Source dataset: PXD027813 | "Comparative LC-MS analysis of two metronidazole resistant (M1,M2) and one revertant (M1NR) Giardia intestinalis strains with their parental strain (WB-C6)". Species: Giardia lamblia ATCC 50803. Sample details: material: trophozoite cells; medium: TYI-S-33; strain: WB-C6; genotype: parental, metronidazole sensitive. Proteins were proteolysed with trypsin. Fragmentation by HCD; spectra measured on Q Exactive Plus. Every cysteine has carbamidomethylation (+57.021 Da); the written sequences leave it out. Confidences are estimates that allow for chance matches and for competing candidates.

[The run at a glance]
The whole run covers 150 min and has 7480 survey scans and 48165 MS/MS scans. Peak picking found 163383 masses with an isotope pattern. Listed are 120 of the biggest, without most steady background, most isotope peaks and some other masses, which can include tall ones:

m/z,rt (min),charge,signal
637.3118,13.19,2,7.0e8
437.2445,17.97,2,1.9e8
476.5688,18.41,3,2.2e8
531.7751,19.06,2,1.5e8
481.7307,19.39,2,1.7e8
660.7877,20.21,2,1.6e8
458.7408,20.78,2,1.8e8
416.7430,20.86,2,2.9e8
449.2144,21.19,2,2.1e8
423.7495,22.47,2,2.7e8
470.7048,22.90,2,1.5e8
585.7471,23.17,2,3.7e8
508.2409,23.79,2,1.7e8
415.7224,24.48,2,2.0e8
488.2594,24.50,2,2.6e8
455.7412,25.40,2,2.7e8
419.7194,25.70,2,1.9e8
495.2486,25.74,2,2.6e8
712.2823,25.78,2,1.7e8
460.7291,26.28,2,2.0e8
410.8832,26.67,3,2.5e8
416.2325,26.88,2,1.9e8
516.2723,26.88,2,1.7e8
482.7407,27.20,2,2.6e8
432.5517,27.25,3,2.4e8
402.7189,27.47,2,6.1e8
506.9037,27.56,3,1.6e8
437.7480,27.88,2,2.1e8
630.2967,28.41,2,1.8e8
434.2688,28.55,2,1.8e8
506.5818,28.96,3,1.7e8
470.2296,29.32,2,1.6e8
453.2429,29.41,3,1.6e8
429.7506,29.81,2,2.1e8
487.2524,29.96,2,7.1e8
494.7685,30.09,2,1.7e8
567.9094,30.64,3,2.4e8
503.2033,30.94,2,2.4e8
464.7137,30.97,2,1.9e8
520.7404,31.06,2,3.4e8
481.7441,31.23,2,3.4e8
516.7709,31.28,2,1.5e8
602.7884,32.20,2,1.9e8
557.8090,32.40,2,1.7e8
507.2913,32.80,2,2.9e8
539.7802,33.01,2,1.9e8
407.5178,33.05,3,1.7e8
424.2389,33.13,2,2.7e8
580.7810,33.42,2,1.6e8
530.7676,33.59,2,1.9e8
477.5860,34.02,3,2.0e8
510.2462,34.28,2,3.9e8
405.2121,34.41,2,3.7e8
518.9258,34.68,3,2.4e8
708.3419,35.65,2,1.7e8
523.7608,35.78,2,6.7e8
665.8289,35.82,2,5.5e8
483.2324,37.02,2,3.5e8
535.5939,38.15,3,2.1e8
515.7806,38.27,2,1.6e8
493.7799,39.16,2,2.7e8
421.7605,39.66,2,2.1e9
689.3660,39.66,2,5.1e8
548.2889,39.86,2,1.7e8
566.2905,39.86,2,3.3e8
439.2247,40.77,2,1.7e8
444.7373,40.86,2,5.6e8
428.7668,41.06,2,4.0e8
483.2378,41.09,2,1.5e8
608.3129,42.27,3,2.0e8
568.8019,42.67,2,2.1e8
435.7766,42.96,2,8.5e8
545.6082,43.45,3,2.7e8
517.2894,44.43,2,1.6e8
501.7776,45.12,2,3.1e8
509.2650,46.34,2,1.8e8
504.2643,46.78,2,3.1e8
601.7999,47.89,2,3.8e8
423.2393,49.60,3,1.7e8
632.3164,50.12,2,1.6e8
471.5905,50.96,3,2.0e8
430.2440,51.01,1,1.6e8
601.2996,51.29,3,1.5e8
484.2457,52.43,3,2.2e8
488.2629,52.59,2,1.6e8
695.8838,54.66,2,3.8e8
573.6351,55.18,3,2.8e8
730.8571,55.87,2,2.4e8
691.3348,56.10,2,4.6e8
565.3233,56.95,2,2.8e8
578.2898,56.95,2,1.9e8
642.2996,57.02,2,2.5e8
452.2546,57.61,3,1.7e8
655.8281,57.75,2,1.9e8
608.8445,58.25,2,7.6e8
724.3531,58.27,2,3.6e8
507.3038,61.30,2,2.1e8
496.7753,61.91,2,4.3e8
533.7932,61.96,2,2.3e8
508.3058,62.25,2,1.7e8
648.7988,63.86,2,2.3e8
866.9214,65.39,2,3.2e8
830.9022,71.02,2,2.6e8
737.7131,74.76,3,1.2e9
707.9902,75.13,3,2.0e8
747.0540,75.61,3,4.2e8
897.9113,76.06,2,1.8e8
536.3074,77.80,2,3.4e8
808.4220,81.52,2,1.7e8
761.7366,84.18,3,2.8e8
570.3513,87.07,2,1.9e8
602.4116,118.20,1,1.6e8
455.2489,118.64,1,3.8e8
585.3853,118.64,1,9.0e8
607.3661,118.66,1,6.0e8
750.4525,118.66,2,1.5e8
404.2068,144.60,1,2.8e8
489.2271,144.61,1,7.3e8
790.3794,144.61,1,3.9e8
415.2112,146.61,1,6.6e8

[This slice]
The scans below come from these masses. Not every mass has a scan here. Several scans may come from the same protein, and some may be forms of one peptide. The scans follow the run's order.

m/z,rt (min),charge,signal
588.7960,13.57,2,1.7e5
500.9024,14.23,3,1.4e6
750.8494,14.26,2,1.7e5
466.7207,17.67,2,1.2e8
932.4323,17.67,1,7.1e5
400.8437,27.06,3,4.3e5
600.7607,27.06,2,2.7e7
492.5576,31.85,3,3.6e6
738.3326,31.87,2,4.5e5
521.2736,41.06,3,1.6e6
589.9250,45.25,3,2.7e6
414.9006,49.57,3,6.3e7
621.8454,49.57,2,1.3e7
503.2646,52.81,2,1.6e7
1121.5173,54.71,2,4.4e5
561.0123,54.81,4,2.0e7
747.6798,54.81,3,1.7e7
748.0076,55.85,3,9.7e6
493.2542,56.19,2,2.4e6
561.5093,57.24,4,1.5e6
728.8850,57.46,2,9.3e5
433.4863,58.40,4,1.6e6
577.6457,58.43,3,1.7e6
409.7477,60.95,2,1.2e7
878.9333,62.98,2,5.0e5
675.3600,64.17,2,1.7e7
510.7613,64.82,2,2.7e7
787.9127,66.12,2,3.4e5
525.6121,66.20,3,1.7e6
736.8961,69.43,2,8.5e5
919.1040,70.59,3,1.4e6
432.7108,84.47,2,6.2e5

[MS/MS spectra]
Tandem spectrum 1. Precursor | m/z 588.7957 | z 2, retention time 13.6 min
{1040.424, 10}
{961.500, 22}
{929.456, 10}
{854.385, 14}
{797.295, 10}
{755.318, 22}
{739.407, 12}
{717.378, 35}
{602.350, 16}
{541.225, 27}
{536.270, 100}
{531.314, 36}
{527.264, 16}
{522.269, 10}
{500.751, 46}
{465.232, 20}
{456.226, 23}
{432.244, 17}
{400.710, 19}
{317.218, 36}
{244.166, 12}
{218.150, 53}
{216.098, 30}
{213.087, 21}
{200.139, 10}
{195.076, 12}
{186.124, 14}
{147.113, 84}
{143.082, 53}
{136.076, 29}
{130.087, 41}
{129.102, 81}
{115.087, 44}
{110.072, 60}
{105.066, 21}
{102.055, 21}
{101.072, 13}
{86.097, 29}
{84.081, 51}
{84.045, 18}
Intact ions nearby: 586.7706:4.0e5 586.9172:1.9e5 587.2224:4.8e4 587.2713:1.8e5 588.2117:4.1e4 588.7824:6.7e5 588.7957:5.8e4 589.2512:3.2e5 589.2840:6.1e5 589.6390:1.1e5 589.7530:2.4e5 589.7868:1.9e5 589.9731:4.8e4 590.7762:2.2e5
Peptide call: SQNTLQSSSPK
Est. probability: 90%
Peak labels: immonium Q-NH3 (84.05), immonium K-NH3 (84.08), immonium L/I (86.10), immonium Q (101.07), y1-H2O (129.10), y1-NH3 (130.09), y1 (147.11), b2 (216.10), y2 (244.17), y10-H2O++ (536.27), y9 (961.50)

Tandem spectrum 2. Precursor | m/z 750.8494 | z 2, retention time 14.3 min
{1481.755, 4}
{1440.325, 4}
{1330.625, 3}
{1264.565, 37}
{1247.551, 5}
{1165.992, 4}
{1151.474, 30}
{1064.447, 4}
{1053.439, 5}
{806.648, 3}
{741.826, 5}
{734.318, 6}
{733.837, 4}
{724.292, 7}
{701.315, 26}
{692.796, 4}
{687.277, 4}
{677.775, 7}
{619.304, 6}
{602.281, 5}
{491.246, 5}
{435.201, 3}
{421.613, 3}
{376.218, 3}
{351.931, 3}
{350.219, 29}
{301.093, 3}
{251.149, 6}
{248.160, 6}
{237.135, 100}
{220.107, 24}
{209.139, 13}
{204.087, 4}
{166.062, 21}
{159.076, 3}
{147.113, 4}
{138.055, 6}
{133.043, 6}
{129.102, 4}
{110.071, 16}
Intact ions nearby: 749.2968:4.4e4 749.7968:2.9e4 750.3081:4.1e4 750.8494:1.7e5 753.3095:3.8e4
Peptide call: VHLSNTDDQDQTK
Est. probability: 99%
Peak labels: immonium H (110.07), y1-H2O (129.10), y1 (147.11), a2 (209.14), b2 (237.14), y2 (248.16), int(HL) (251.15), b3 (350.22), y3 (376.22), y4 (491.25), y5-NH3 (602.28), y5 (619.30), y12-NH3++ (692.80), y12++ (701.32), y9 (1064.45), y10 (1151.47), y11 (1264.57)

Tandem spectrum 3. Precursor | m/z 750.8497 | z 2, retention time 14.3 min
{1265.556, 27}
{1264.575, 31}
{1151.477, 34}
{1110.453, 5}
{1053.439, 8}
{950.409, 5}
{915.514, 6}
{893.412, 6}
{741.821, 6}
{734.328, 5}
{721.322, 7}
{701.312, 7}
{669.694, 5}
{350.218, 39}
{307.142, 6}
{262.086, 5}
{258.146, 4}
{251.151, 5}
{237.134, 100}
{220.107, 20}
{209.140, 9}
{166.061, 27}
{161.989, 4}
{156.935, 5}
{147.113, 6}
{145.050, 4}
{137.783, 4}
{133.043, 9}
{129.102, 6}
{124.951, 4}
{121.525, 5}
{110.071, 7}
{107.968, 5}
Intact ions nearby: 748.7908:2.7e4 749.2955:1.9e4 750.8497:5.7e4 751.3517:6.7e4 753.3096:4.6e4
The same precursor as scan 2 and at about the same time. The peaks in common include that scan's b2, b3, y1, y10, y11 and y12++.
Peptide call: VHLSNTDDQDQTK
Est. probability: 99%
Peak labels: immonium H (110.07), y1-H2O (129.10), y1 (147.11), a2 (209.14), b2 (237.13), int(HL) (251.15), b3 (350.22), y12++ (701.31), y6 (734.33), y8 (950.41), y10 (1151.48), y11 (1264.58)

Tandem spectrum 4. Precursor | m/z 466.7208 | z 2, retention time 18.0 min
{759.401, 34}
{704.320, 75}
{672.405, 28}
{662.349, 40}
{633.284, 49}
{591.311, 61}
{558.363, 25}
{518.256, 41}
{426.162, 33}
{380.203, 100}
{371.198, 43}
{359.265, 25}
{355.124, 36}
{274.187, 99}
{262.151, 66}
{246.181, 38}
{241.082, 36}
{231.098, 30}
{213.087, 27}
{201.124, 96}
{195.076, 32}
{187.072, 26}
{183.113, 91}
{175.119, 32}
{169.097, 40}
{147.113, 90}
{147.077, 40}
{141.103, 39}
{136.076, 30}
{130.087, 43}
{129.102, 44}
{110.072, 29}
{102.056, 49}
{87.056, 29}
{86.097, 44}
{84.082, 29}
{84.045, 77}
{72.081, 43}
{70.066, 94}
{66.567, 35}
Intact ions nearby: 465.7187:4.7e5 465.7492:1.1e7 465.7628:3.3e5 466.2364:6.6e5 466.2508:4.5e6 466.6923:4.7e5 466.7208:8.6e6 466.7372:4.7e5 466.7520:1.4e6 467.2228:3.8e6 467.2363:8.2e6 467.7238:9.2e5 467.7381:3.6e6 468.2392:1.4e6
Peptide call: EVADEDVR
Est. probability: 99%
Peak labels: immonium V (72.08), immonium E-H2O (84.05), a1 (102.06), y1 (175.12), a2 (201.12), y2 (274.19), y4 (518.26), y5 (633.28), y6 (704.32)

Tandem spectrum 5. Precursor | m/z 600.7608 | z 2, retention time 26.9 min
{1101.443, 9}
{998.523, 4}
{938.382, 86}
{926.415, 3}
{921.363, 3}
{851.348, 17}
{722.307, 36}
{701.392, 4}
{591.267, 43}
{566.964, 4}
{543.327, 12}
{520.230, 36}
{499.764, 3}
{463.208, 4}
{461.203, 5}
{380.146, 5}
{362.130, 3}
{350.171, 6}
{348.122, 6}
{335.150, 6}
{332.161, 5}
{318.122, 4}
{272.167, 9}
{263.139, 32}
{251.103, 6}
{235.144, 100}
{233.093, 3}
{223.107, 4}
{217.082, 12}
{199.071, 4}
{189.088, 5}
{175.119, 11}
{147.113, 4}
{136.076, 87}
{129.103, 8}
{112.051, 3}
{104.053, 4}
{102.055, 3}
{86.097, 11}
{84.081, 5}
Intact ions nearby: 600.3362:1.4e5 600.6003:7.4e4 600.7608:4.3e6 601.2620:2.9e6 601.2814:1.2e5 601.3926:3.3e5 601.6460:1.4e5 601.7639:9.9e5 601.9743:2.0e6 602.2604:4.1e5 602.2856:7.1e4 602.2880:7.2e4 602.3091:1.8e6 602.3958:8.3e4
Peptide call: VYSEMAGQCR
Est. probability: 99%
Peak labels: immonium E (102.06), immonium M (104.05), immonium Y (136.08), y1 (175.12), int(SE-CO) (189.09), int(SE-H2O) (199.07), int(SE) (217.08), int(YS-CO) (223.11), int(YS-H2O) (233.09), a2 (235.14), int(YS) (251.10), b2 (263.14), y2-NH3 (318.12), b3-H2O (332.16), y2 (335.15), int(SEM) (348.12), b3 (350.17), int(YSE) (380.15), b4-H2O (461.20), y3 (463.21), y4 (520.23), y5 (591.27), y6 (722.31), y7 (851.35), y8-NH3 (921.36), y8 (938.38), y9 (1101.44)

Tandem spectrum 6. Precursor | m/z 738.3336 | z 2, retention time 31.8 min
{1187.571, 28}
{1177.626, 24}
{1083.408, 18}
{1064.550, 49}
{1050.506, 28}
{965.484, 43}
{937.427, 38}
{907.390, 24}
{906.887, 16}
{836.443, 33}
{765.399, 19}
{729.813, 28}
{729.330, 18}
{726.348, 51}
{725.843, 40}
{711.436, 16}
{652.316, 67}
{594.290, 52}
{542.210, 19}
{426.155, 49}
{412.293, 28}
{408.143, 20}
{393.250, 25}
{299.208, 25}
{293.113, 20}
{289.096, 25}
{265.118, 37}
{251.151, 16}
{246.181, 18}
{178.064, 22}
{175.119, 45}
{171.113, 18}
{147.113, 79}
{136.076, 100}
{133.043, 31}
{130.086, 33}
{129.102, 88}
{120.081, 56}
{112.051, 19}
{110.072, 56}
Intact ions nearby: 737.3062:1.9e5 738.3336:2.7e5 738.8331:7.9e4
Peptide call: CQHIEENGDFVK
Est. probability: 99%
Peak labels: immonium H (110.07), immonium F (120.08), y1-H2O (129.10), y1-NH3 (130.09), a1 (133.04), y1 (147.11), y2 (246.18), int(HI) (251.15), b2 (289.10), y3 (393.25), b3-H2O (408.14), b3 (426.16), b9++ (542.21), y10++ (594.29), prec-H2O++ (729.33), prec-NH3++ (729.81), y8 (937.43), y9 (1050.51), b9 (1083.41), y10 (1187.57)

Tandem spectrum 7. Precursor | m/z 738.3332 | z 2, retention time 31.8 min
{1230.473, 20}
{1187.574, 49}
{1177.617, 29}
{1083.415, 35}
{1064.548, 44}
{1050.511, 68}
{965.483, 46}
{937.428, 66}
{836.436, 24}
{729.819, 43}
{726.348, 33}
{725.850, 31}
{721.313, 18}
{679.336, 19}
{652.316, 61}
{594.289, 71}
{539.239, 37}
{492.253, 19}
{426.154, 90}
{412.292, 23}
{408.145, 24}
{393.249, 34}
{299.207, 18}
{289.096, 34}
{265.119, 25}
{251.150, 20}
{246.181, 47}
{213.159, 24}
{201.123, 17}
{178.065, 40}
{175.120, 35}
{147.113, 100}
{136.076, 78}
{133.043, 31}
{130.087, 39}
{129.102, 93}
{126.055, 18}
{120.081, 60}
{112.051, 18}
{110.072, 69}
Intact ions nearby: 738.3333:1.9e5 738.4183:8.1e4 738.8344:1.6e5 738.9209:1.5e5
The same precursor as scan 6 and at about the same time. The peaks in common include that scan's b9, y1, y2, y3, y8, y9, y10 and y10++.
Peptide call: CQHIEENGDFVK
Est. probability: 99%
Peak labels: immonium H (110.07), immonium F (120.08), y1-H2O (129.10), y1-NH3 (130.09), a1 (133.04), y1 (147.11), y2 (246.18), int(HI) (251.15), b2 (289.10), y3 (393.25), b3-H2O (408.15), b3 (426.15), b4 (539.24), y10++ (594.29), y6 (679.34), prec-NH3++ (729.82), y8 (937.43), y9 (1050.51), b9 (1083.42), y10 (1187.57), b10 (1230.47)

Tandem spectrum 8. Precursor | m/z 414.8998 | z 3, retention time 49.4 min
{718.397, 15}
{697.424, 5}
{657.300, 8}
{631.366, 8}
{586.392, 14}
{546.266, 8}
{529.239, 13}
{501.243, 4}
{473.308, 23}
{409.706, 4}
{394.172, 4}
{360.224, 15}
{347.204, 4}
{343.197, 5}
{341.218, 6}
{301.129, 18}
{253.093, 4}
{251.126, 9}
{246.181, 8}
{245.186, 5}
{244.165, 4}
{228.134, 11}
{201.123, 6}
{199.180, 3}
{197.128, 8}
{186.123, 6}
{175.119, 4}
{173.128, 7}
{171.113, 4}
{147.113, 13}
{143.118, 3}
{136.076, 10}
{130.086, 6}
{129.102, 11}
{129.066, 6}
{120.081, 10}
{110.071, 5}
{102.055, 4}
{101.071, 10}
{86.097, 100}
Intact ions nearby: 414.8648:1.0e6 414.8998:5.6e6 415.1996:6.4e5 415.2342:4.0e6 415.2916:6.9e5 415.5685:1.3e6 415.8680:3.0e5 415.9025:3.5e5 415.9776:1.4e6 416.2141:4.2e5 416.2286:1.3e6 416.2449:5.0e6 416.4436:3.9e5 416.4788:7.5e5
Peptide call: YHDIQIINVK
Est. probability: 99%
Peak labels: immonium L/I (86.10), immonium Q (101.07), immonium H (110.07), y1-H2O (129.10), y1-NH3 (130.09), immonium Y (136.08), y1 (147.11), int(IN) (228.13), y2 (246.18), int(HD) (253.09), b2 (301.13), int(IIN) (341.22), y3-NH3 (343.20), y3 (360.22), y4 (473.31), a4 (501.24), b4 (529.24), y5 (586.39), b5 (657.30), y6-NH3 (697.42)

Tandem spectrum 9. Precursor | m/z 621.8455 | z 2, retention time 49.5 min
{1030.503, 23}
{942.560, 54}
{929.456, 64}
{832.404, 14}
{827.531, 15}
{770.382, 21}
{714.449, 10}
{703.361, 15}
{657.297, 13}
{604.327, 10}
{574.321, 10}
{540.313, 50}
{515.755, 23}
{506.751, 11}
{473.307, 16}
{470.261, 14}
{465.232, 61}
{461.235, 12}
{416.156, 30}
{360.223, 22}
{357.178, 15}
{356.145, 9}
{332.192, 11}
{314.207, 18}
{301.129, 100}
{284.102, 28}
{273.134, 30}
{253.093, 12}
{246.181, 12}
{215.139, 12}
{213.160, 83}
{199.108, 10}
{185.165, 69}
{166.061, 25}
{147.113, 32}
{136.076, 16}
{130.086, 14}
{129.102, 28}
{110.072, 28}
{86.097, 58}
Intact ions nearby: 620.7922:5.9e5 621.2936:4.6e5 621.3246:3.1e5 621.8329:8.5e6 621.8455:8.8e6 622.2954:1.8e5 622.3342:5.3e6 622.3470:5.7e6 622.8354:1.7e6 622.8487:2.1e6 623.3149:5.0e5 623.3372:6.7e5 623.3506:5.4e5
Same neutral mass as scan 8, at another charge and at about the same time. Shared peaks include scan 8's b2, b5, y1, y2, y3 and y4.
Peptide call: YHDIQIINVK
Est. probability: 99%
Peak labels: immonium L/I (86.10), immonium H (110.07), y1-H2O (129.10), y1-NH3 (130.09), immonium Y (136.08), y1 (147.11), y2 (246.18), int(HD) (253.09), a2 (273.13), b2 (301.13), int(DIQ) (357.18), y3 (360.22), b3 (416.16), int(DIQI) (470.26), y4 (473.31), y9++ (540.31), b5 (657.30), y6 (714.45), b6 (770.38), y7 (827.53), y8 (942.56)
Looks chimeric with: VLTPEEIEANK (2+, m/z 621.83): b2 (213.16), b3 (314.21), y3 (332.19), y4 (461.24), y5 (574.32), y6 (703.36), y7 (832.40), y8 (929.46), y9 (1030.50)

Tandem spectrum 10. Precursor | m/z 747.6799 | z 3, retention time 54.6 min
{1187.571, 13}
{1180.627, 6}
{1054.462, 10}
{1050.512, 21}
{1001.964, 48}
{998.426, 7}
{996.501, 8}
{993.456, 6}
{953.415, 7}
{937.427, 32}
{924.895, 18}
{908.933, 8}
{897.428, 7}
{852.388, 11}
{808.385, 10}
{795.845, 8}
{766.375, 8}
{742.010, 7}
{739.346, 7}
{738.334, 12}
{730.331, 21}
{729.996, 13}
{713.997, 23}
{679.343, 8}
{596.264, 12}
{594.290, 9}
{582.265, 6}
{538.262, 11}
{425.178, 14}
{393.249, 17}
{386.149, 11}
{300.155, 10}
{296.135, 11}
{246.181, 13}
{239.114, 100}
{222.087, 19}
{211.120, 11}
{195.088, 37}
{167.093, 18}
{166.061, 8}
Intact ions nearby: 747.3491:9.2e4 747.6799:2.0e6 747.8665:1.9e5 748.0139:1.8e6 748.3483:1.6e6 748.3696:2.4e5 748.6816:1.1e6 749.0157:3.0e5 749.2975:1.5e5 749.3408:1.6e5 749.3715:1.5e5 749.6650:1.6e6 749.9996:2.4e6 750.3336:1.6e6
Against scan 6, the neutral mass is about 765.37 Da heavier. Recurring here: that scan's y2, y3, y8, y9, y10 and y10++. Moved by the same mass, divided by the ion's charge: scan 6's b2 to 1054.46 (b9 here), b9++ to 924.90 (b16++ here).
Peptide call: THGEILDCQHIEENGDFVK
Est. probability: 99%
Peak labels: int(HG-CO) (167.09), int(HG) (195.09), a2 (211.12), b2 (239.11), y2 (246.18), b3 (296.14), int(GEI) (300.16), y3 (393.25), b4 (425.18), b5 (538.26), y10++ (594.29), b10++ (596.26), y6 (679.34), y18+++ (714.00), y12++ (738.33), prec-NH3+++ (742.01), b7 (766.38), y13++ (795.85), y7 (808.39), y14++ (852.39), y15++ (908.93), b16++ (924.90), y8 (937.43), y17-NH3++ (993.46), b17++ (998.43), y17++ (1001.96), y9 (1050.51), b9 (1054.46), y10 (1187.57)

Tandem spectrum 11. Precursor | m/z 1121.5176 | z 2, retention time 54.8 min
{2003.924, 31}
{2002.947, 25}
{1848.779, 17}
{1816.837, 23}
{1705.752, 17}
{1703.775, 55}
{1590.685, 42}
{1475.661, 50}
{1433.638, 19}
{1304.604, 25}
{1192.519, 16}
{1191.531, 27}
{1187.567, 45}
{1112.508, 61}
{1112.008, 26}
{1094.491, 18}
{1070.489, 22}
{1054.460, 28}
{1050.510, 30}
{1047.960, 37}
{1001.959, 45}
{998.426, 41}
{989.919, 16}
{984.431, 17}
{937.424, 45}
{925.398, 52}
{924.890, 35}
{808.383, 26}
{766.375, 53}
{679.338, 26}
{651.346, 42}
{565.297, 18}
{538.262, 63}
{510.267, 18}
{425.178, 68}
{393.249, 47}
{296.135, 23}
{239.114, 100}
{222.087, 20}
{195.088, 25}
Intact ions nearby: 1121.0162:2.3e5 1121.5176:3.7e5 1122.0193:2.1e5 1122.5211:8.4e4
Peptide call: THGEILDCQHIEENGDFVK picked at isotope +1
Est. probability: 99%
Peak labels: int(HG) (195.09), b2 (239.11), b3 (296.14), y3 (393.25), b4 (425.18), a5 (510.27), b5 (538.26), y5 (565.30), b6 (651.35), y6 (679.34), b7 (766.38), y7 (808.38), b16++ (924.89), b16++ M+1 (925.40), y8 (937.42), b17-NH3++ (989.92), b17++ (998.43), y17++ (1001.96), b18++ (1047.96), y9 (1050.51), b9 (1054.46), y18++ (1070.49), prec-H2O++ (1112.01), prec-NH3++ (1112.51), y10 (1187.57), b10 (1191.53), b11 (1304.60), b12 (1433.64), y12 (1475.66), y13 (1590.69), y14 (1703.78), y15 (1816.84), b16 (1848.78)

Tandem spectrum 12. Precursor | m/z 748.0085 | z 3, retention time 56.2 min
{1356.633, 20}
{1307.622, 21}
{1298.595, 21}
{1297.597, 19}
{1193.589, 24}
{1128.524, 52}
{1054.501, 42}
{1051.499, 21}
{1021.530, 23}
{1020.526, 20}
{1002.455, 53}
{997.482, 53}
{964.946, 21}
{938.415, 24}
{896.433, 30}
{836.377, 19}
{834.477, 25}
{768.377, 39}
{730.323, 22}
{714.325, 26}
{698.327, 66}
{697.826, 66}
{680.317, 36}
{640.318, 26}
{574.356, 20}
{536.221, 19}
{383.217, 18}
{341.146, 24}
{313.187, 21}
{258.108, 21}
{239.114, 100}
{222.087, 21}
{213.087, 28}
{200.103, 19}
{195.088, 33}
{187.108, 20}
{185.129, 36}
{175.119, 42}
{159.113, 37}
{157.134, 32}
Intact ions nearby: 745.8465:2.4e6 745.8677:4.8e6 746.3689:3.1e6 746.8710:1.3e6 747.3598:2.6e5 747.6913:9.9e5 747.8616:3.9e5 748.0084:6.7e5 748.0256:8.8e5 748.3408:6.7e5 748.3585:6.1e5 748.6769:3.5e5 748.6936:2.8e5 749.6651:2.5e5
Compared with scan 10, the neutral mass is about 0.99 Da heavier. The peaks in common include scan 10's b2. Moved by the same mass, divided by the ion's charge: that scan's y6 to 680.32, y8 to 938.42, y9 to 1051.50, y17++ to 1002.46, y18+++ to 714.33.
Peptide call: THGEILDCQHIEEN[+0.9840]GDFVK
Est. probability: 50%
Alternatives: other, probability 50%
Peak labels: b2 (239.11), y6 (680.32), y18+++ (714.33), y12-NH3++ (730.32), y8 (938.42), y16-H2O++ (964.95), y17++ (1002.46), y9 (1051.50), y11-H2O (1298.60)

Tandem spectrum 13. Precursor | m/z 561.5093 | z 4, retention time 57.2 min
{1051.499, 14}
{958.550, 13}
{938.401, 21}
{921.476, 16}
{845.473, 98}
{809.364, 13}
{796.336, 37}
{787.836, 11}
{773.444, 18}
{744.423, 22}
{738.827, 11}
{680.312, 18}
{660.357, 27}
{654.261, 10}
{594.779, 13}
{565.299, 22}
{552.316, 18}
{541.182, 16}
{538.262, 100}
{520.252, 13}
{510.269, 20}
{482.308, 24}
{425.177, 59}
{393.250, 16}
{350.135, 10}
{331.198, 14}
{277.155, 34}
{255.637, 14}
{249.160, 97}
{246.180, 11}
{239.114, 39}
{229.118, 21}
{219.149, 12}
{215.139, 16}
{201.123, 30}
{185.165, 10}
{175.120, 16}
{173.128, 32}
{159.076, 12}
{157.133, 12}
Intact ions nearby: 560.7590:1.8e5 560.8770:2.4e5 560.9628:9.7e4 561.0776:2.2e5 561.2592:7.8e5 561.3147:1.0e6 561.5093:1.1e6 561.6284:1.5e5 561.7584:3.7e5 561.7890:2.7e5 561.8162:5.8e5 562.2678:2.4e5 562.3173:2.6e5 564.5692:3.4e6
Peptide call: THGEILDCQHIEEN[+0.9840]GDFVK picked at isotope +1
Est. probability: 90%
Peak labels: b2 (239.11), y2 (246.18), y3 (393.25), b4 (425.18), a5 (510.27), b5-H2O (520.25), b5 (538.26), int(DCQH) (541.18), y5 (565.30), y10++ (594.78), y6 (680.31), y12++ (738.83), y13-NH3++ (787.84), y13++ (796.34), y7 (809.36), y8 (938.40), y9 (1051.50)

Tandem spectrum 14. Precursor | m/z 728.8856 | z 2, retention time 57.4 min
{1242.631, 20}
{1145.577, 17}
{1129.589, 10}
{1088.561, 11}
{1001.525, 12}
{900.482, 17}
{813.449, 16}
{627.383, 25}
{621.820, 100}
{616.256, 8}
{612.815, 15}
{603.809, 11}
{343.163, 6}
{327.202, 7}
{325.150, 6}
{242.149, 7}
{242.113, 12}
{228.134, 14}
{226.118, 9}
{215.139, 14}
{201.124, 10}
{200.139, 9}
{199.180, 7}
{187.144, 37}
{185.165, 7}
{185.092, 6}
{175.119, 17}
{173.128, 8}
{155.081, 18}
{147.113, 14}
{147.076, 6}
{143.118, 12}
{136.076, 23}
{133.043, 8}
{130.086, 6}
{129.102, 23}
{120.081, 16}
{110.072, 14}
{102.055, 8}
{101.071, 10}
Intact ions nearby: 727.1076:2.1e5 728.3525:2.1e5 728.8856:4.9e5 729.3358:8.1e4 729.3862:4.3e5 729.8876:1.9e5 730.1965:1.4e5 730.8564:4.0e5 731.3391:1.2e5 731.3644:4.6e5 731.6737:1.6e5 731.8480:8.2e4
Peptide call: TLPGSTSGEPLLER
Est. probability: 99%
Peak labels: immonium E (102.06), int(PG) (155.08), y1 (175.12), a2 (187.14), b2 (215.14), int(PGS) (242.11), int(PGST) (343.16), y12-H2O++ (612.82), y12++ (621.82), y5 (627.38), y7 (813.45), y8 (900.48), y9 (1001.53), y10 (1088.56), y11 (1145.58), y12 (1242.63)

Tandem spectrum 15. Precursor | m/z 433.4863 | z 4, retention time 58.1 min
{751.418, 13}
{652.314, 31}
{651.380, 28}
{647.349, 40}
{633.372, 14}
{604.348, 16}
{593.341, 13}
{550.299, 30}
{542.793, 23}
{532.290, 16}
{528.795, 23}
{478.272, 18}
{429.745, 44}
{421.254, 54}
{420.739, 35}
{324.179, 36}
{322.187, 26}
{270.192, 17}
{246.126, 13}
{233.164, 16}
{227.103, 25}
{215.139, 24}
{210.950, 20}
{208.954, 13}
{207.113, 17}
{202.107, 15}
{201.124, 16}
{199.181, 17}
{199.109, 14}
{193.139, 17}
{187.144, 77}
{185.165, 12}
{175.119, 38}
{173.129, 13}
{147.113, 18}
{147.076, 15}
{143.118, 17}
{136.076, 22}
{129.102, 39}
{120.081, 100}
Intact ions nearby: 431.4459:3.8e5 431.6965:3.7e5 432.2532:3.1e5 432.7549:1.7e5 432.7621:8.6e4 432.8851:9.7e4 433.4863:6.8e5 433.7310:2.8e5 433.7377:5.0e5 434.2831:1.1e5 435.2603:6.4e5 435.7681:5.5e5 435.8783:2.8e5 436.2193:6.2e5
Peptide call: RLPSEKFPEPEVFR
Est. probability: 99%
Peak labels: immonium F (120.08), y1 (175.12), int(PE-CO) (199.11), int(PE) (227.10), b2 (270.19), y2 (322.19), y5++ (324.18), b7-H2O++ (420.74), y3 (421.25), b7++ (429.75), b8++ (478.27), y4-H2O (532.29), b9++ (542.79), y4 (550.30), y5 (647.35)

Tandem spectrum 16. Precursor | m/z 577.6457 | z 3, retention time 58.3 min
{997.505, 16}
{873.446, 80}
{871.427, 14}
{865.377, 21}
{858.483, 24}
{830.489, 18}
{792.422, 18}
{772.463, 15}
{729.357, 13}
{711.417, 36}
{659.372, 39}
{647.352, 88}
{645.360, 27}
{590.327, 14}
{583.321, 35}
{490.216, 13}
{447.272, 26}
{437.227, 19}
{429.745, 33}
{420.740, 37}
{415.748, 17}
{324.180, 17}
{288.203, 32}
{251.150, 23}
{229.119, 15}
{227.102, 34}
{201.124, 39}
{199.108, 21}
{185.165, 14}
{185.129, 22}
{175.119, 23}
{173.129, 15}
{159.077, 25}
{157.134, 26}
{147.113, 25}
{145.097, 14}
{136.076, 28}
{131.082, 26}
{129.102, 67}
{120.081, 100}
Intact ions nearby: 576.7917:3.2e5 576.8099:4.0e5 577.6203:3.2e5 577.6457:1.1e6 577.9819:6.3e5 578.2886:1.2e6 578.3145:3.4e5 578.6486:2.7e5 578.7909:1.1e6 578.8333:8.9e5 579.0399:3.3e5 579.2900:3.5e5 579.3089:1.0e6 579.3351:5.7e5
The same neutral mass as scan 15, in a different charge state and at about the same time. Shared peaks include that scan's b7++, y1, y5 and y5++.
Peptide call: RLPSEKFPEPEVFR
Est. probability: 90%
Peak labels: immonium F (120.08), y1 (175.12), int(PE-CO) (199.11), int(EV-CO) (201.12), int(PE) (227.10), int(EV) (229.12), y5++ (324.18), b7-H2O++ (420.74), b7++ (429.75), y7++ (437.23), b5 (583.32), y5 (647.35), b6 (711.42), a7 (830.49), b7 (858.48), y7 (873.45)

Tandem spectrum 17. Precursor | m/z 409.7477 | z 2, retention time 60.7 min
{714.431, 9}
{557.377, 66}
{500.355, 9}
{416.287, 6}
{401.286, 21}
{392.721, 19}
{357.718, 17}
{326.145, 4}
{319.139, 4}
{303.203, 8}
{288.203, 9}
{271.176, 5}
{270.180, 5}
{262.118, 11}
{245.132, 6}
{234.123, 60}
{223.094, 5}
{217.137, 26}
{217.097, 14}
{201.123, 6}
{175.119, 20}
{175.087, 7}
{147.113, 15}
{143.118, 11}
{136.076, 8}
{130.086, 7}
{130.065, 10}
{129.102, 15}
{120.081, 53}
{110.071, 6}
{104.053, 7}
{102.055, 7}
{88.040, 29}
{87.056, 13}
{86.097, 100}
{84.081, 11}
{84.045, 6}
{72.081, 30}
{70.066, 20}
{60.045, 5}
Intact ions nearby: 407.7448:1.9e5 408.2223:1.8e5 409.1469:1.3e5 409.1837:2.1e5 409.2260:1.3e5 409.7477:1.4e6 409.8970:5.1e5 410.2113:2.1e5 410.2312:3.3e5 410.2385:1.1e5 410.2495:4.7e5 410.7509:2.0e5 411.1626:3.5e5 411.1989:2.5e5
Peptide call: NFGVLLR
Est. probability: 99%
Peak labels: immonium V (72.08), immonium L/I (86.10), a1 (87.06), immonium F (120.08), y1 (175.12), a2 (234.12), b2 (262.12), int(GVL) (270.18), y2-NH3 (271.18), y2 (288.20), b3 (319.14), y3 (401.29), y4 (500.36), y5 (557.38)

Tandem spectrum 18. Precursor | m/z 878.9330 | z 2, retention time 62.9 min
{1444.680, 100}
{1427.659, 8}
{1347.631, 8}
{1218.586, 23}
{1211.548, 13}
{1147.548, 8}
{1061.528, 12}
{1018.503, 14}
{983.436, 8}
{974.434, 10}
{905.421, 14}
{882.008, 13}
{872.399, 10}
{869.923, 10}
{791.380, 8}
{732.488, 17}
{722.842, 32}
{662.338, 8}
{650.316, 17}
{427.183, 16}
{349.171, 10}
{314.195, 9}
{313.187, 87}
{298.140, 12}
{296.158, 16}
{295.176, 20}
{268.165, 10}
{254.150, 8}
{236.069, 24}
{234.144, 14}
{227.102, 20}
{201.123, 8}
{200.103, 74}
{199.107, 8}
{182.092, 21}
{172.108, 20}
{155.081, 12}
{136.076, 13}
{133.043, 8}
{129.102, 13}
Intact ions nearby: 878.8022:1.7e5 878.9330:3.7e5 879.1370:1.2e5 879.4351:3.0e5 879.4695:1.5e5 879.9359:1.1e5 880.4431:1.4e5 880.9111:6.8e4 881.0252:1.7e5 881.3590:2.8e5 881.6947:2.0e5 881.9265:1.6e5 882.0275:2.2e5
Peptide call: QAIPEAELNEAEIDSK
Est. probability: 99%
Peak labels: y1-H2O (129.10), a2 (172.11), b2-H2O (182.09), int(PE-CO) (199.11), b2 (200.10), int(PE) (227.10), y2 (234.14), b3-H2O (295.18), b3-NH3 (296.16), int(PEA) (298.14), b3 (313.19), y3 (349.17), int(PEAE) (427.18), y6 (662.34), y13++ (722.84), y7 (791.38), prec-H2O++ (869.92), y8 (905.42), y9 (1018.50), y10 (1147.55), y11 (1218.59), y12 (1347.63), y13-NH3 (1427.66), y13 (1444.68)

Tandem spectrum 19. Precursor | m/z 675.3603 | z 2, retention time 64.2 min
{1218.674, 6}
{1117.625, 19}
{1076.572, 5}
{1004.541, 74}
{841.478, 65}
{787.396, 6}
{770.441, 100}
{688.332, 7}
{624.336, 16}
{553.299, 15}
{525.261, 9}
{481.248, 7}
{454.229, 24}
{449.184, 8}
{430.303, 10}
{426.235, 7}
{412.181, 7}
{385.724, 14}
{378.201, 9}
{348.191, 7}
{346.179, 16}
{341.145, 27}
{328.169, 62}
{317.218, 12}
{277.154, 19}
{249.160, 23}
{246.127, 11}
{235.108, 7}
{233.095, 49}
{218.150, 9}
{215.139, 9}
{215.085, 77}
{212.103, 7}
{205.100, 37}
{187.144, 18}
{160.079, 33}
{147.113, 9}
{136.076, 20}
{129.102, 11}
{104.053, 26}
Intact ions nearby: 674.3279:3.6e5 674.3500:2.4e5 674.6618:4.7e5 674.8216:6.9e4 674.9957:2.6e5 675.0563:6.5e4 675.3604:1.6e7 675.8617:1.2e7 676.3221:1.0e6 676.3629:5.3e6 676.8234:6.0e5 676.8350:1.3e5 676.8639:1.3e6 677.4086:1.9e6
Peptide call: MTIYAPNEIVAK
Est. probability: 99%
Peak labels: immonium M (104.05), y1-H2O (129.10), immonium Y (136.08), y1 (147.11), int(TI-CO) (187.14), a2 (205.10), int(PN) (212.10), b2-H2O (215.09), int(TI) (215.14), y2 (218.15), b2 (233.10), int(YA) (235.11), int(IY-CO) (249.16), int(IY) (277.15), y3 (317.22), b3-H2O (328.17), int(PNE) (341.15), b3 (346.18), int(IYA) (348.19), int(TIY) (378.20), y7++ (385.72), int(APNE) (412.18), y4 (430.30), int(PNEI) (454.23), int(PNEIV) (553.30), int(PNEIVA) (624.34), y7 (770.44), y8 (841.48), y9 (1004.54), y10 (1117.63), y11 (1218.67)

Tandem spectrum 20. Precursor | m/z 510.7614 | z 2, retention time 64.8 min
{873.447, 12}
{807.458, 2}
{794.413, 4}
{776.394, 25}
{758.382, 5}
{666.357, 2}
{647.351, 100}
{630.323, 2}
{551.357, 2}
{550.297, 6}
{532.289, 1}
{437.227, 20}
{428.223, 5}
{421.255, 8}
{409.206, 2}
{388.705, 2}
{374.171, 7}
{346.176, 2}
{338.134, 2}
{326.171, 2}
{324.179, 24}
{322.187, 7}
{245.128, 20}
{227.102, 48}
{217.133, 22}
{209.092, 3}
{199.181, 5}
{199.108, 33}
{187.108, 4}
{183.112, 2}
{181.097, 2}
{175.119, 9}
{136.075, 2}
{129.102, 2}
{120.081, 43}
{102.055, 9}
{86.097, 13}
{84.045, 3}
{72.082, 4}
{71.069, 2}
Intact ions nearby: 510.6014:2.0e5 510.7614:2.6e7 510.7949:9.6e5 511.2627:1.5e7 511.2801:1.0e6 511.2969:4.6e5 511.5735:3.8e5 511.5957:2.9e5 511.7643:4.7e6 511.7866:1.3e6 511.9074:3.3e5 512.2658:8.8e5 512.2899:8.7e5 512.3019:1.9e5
Compared with scan 16, the neutral mass is about 710.41 Da lighter. Recurring here: scan 16's y1, y5, y5++, y7 and y7++.
Peptide call: FPEPEVFR
Est. probability: 99%
Peak labels: immonium V (72.08), immonium E-H2O (84.05), immonium E (102.06), immonium F (120.08), y1 (175.12), int(PE-CO) (199.11), int(PE-H2O) (209.09), a2 (217.13), int(PE) (227.10), b2 (245.13), y2 (322.19), y5++ (324.18), int(PEV) (326.17), a3 (346.18), b3 (374.17), y3 (421.26), y7-H2O++ (428.22), y7++ (437.23), y4-H2O (532.29), y4 (550.30), y5-NH3 (630.32), y5 (647.35), y6-H2O (758.38), y6 (776.39), y7 (873.45)

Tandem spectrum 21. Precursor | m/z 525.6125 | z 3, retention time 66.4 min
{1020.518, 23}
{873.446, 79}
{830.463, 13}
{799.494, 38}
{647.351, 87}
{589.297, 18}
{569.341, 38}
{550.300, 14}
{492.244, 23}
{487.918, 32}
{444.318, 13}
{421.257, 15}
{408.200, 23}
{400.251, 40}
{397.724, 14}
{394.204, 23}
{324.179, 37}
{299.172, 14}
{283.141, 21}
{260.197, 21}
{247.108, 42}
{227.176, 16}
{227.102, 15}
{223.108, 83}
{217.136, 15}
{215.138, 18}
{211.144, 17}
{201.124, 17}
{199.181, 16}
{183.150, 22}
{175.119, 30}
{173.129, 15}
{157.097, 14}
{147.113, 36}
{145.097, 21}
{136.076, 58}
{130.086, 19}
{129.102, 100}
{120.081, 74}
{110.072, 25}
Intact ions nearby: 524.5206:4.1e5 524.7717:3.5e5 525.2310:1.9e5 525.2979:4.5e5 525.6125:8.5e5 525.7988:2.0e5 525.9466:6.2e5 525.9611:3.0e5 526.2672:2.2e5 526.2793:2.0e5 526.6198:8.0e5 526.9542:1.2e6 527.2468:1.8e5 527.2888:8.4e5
Compared with scan 16, the neutral mass is about 156.10 Da lighter. Shared peaks include scan 16's y1, y5, y5++ and y7.
Peptide call: LPSEKFPEPEVFR
Est. probability: 99%
Peak labels: immonium F (120.08), y1 (175.12), a2 (183.15), b2 (211.14), y5++ (324.18), y3 (421.26), y12+++ (487.92), int(SEKF) (492.24), y4 (550.30), int(PSEKF) (589.30), y5 (647.35), y7 (873.45), y8 (1020.52)

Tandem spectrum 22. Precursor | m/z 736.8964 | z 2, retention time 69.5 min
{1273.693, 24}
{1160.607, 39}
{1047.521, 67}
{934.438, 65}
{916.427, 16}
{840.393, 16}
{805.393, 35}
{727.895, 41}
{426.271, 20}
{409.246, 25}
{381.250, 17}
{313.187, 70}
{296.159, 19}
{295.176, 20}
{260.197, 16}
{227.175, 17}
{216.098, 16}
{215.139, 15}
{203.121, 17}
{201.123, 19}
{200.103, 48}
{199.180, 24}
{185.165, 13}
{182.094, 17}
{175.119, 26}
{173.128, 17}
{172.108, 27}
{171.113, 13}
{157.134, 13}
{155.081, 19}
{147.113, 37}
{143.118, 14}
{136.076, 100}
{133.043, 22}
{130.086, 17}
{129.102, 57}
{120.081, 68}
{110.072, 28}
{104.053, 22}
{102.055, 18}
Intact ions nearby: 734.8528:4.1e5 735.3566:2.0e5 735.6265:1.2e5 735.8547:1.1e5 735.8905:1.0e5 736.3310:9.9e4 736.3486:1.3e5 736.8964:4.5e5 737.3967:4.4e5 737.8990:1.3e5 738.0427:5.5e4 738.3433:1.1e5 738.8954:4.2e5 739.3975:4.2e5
Peptide call: QALLIESEEEAIK
Est. probability: 99%
Peak labels: immonium E (102.06), y1-H2O (129.10), y1-NH3 (130.09), y1 (147.11), a2 (172.11), b2-H2O (182.09), int(LL-CO) (199.18), b2 (200.10), int(LL) (227.18), y2 (260.20), b3-H2O (295.18), b3-NH3 (296.16), b3 (313.19), b4-NH3 (409.25), b4 (426.27), prec-H2O++ (727.90), y7 (805.39), y8-H2O (916.43), y8 (934.44), y9 (1047.52), y10 (1160.61), y11 (1273.69)

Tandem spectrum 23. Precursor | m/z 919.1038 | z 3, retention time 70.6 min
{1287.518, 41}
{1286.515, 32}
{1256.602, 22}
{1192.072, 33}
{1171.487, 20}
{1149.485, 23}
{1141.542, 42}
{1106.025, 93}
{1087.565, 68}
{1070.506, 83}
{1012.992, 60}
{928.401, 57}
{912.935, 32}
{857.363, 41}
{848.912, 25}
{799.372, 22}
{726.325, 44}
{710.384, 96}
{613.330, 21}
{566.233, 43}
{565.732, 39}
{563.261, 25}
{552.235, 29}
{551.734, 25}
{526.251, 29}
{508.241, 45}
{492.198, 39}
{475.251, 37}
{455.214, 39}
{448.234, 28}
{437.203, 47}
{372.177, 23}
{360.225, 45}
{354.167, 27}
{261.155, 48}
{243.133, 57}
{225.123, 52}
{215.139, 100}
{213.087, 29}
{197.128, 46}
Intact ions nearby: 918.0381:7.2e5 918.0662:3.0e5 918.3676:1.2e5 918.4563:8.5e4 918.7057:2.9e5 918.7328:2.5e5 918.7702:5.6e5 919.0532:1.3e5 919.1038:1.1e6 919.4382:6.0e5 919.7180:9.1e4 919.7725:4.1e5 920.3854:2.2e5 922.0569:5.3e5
Peptide call: ELETAADSLEVEQDHPESSIVDVNK picked at isotope +1
Est. probability: 90%
Peak labels: a2 (215.14), b2-H2O (225.12), b2 (243.13), y2 (261.16), b3-H2O (354.17), y3 (360.23), b3 (372.18), b4-H2O (455.21), y4 (475.25), b5-H2O (526.25), y16++ (912.94), y18++ (1012.99), y19++ (1070.51), y10 (1087.57), y20++ (1106.03), y21++ (1141.54), y22++ (1192.07)

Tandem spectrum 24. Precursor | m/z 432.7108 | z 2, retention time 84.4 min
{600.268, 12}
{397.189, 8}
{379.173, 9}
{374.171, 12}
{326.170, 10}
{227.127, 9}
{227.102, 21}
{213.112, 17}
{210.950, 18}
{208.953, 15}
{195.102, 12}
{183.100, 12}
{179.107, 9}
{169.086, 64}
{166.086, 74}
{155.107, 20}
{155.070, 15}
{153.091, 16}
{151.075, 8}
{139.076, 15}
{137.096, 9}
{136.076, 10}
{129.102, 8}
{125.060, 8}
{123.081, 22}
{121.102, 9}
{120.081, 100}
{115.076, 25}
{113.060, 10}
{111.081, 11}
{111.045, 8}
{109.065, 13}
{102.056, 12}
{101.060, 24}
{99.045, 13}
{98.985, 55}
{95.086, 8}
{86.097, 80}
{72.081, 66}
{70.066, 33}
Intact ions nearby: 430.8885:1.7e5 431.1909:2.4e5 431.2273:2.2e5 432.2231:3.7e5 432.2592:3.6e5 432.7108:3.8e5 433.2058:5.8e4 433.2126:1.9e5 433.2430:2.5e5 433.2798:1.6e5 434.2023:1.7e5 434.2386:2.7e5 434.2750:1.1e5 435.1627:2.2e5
Peptide call: FPEPEVF
Est. probability: 35%
Alternatives: other, probability 65%
Peak labels: immonium P (70.07), immonium V (72.08), immonium E (102.06), immonium F (120.08), y1 (166.09), int(PEV) (326.17), b3 (374.17), b5 (600.27)

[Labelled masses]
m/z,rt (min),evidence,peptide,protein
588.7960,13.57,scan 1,SQNTLQSSSPK,Uncharacterized protein (A8BEI4)
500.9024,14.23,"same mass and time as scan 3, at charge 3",VHLSNTDDQDQTK,Uncharacterized protein (A8BEI4)
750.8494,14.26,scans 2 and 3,VHLSNTDDQDQTK,Uncharacterized protein (A8BEI4)
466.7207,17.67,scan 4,EVADEDVR,60S ribosomal protein L18a (A0ABF7PHE9)
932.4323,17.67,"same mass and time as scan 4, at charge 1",EVADEDVR,60S ribosomal protein L18a (A0ABF7PHE9)
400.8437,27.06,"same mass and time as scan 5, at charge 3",VYSEMAGQCR,60S ribosomal protein L18a (A0ABF7PHE9)
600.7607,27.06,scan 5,VYSEMAGQCR,60S ribosomal protein L18a (A0ABF7PHE9)
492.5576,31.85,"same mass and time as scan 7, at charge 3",CQHIEENGDFVK,60S ribosomal protein L18a (A0ABF7PHE9)
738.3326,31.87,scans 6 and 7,CQHIEENGDFVK,60S ribosomal protein L18a (A0ABF7PHE9)
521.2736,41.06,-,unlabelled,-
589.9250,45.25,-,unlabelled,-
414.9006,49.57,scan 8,YHDIQIINVK,60S ribosomal protein L18a (A0ABF7PHE9)
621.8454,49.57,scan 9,YHDIQIINVK,60S ribosomal protein L18a (A0ABF7PHE9)
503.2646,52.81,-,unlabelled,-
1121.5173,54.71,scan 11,THGEILDCQHIEENGDFVK picked at isotope +1,60S ribosomal protein L18a (A0ABF7PHE9)
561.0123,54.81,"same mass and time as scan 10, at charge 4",THGEILDCQHIEENGDFVK,60S ribosomal protein L18a (A0ABF7PHE9)
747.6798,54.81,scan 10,THGEILDCQHIEENGDFVK,60S ribosomal protein L18a (A0ABF7PHE9)
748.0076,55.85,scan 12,THGEILDCQHIEEN[+0.9840]GDFVK (uncertain),"60S ribosomal protein L18a (A0ABF7PHE9), if the peptide is right"
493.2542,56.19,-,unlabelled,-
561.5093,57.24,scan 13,THGEILDCQHIEEN[+0.9840]GDFVK picked at isotope +1,60S ribosomal protein L18a (A0ABF7PHE9)
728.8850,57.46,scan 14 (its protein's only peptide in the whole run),TLPGSTSGEPLLER,Uncharacterized protein (A8BHT5) (rests on one peptide)
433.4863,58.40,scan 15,RLPSEKFPEPEVFR,60S ribosomal protein L18a (A0ABF7PHE9)
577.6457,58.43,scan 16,RLPSEKFPEPEVFR,60S ribosomal protein L18a (A0ABF7PHE9)
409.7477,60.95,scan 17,NFGVLLR,60S ribosomal protein L18a (A0ABF7PHE9)
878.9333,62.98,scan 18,QAIPEAELNEAEIDSK,Uncharacterized protein (A8BEI4)
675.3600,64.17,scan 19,MTIYAPNEIVAK,60S ribosomal protein L18a (A0ABF7PHE9)
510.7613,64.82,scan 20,FPEPEVFR,60S ribosomal protein L18a (A0ABF7PHE9)
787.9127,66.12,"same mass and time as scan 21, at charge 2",LPSEKFPEPEVFR,60S ribosomal protein L18a (A0ABF7PHE9)
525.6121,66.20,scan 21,LPSEKFPEPEVFR,60S ribosomal protein L18a (A0ABF7PHE9)
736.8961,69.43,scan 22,QALLIESEEEAIK,Uncharacterized protein (A8BEI4)
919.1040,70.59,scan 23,ELETAADSLEVEQDHPESSIVDVNK picked at isotope +1,Uncharacterized protein (A8BEI4)
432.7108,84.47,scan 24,FPEPEVF (only a guess),"60S ribosomal protein L18a (A0ABF7PHE9), if the peptide is right"

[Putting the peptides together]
- Scans 1, 2, 3, 18, 22 and 23: 5 peptides of Uncharacterized protein (GL50803_0016768, A8BEI4). These scans cover residues 861-871, 1819-1843, 2047-2059, 2716-2728 and 3114-3129 of its 3175 residues.
- Scans 4, 5, 6, 7, 8, 9, 10, 11, 13, 15, 16, 17, 19, 20 and 21: 10 peptides of 60S ribosomal protein L18a (GL50803_16387, A0ABF7PHE9). These scans cover residues 11-36, 52-77, 103-112 and 115-132 of its 173 residues. Scans 12 and 24 may belong here too.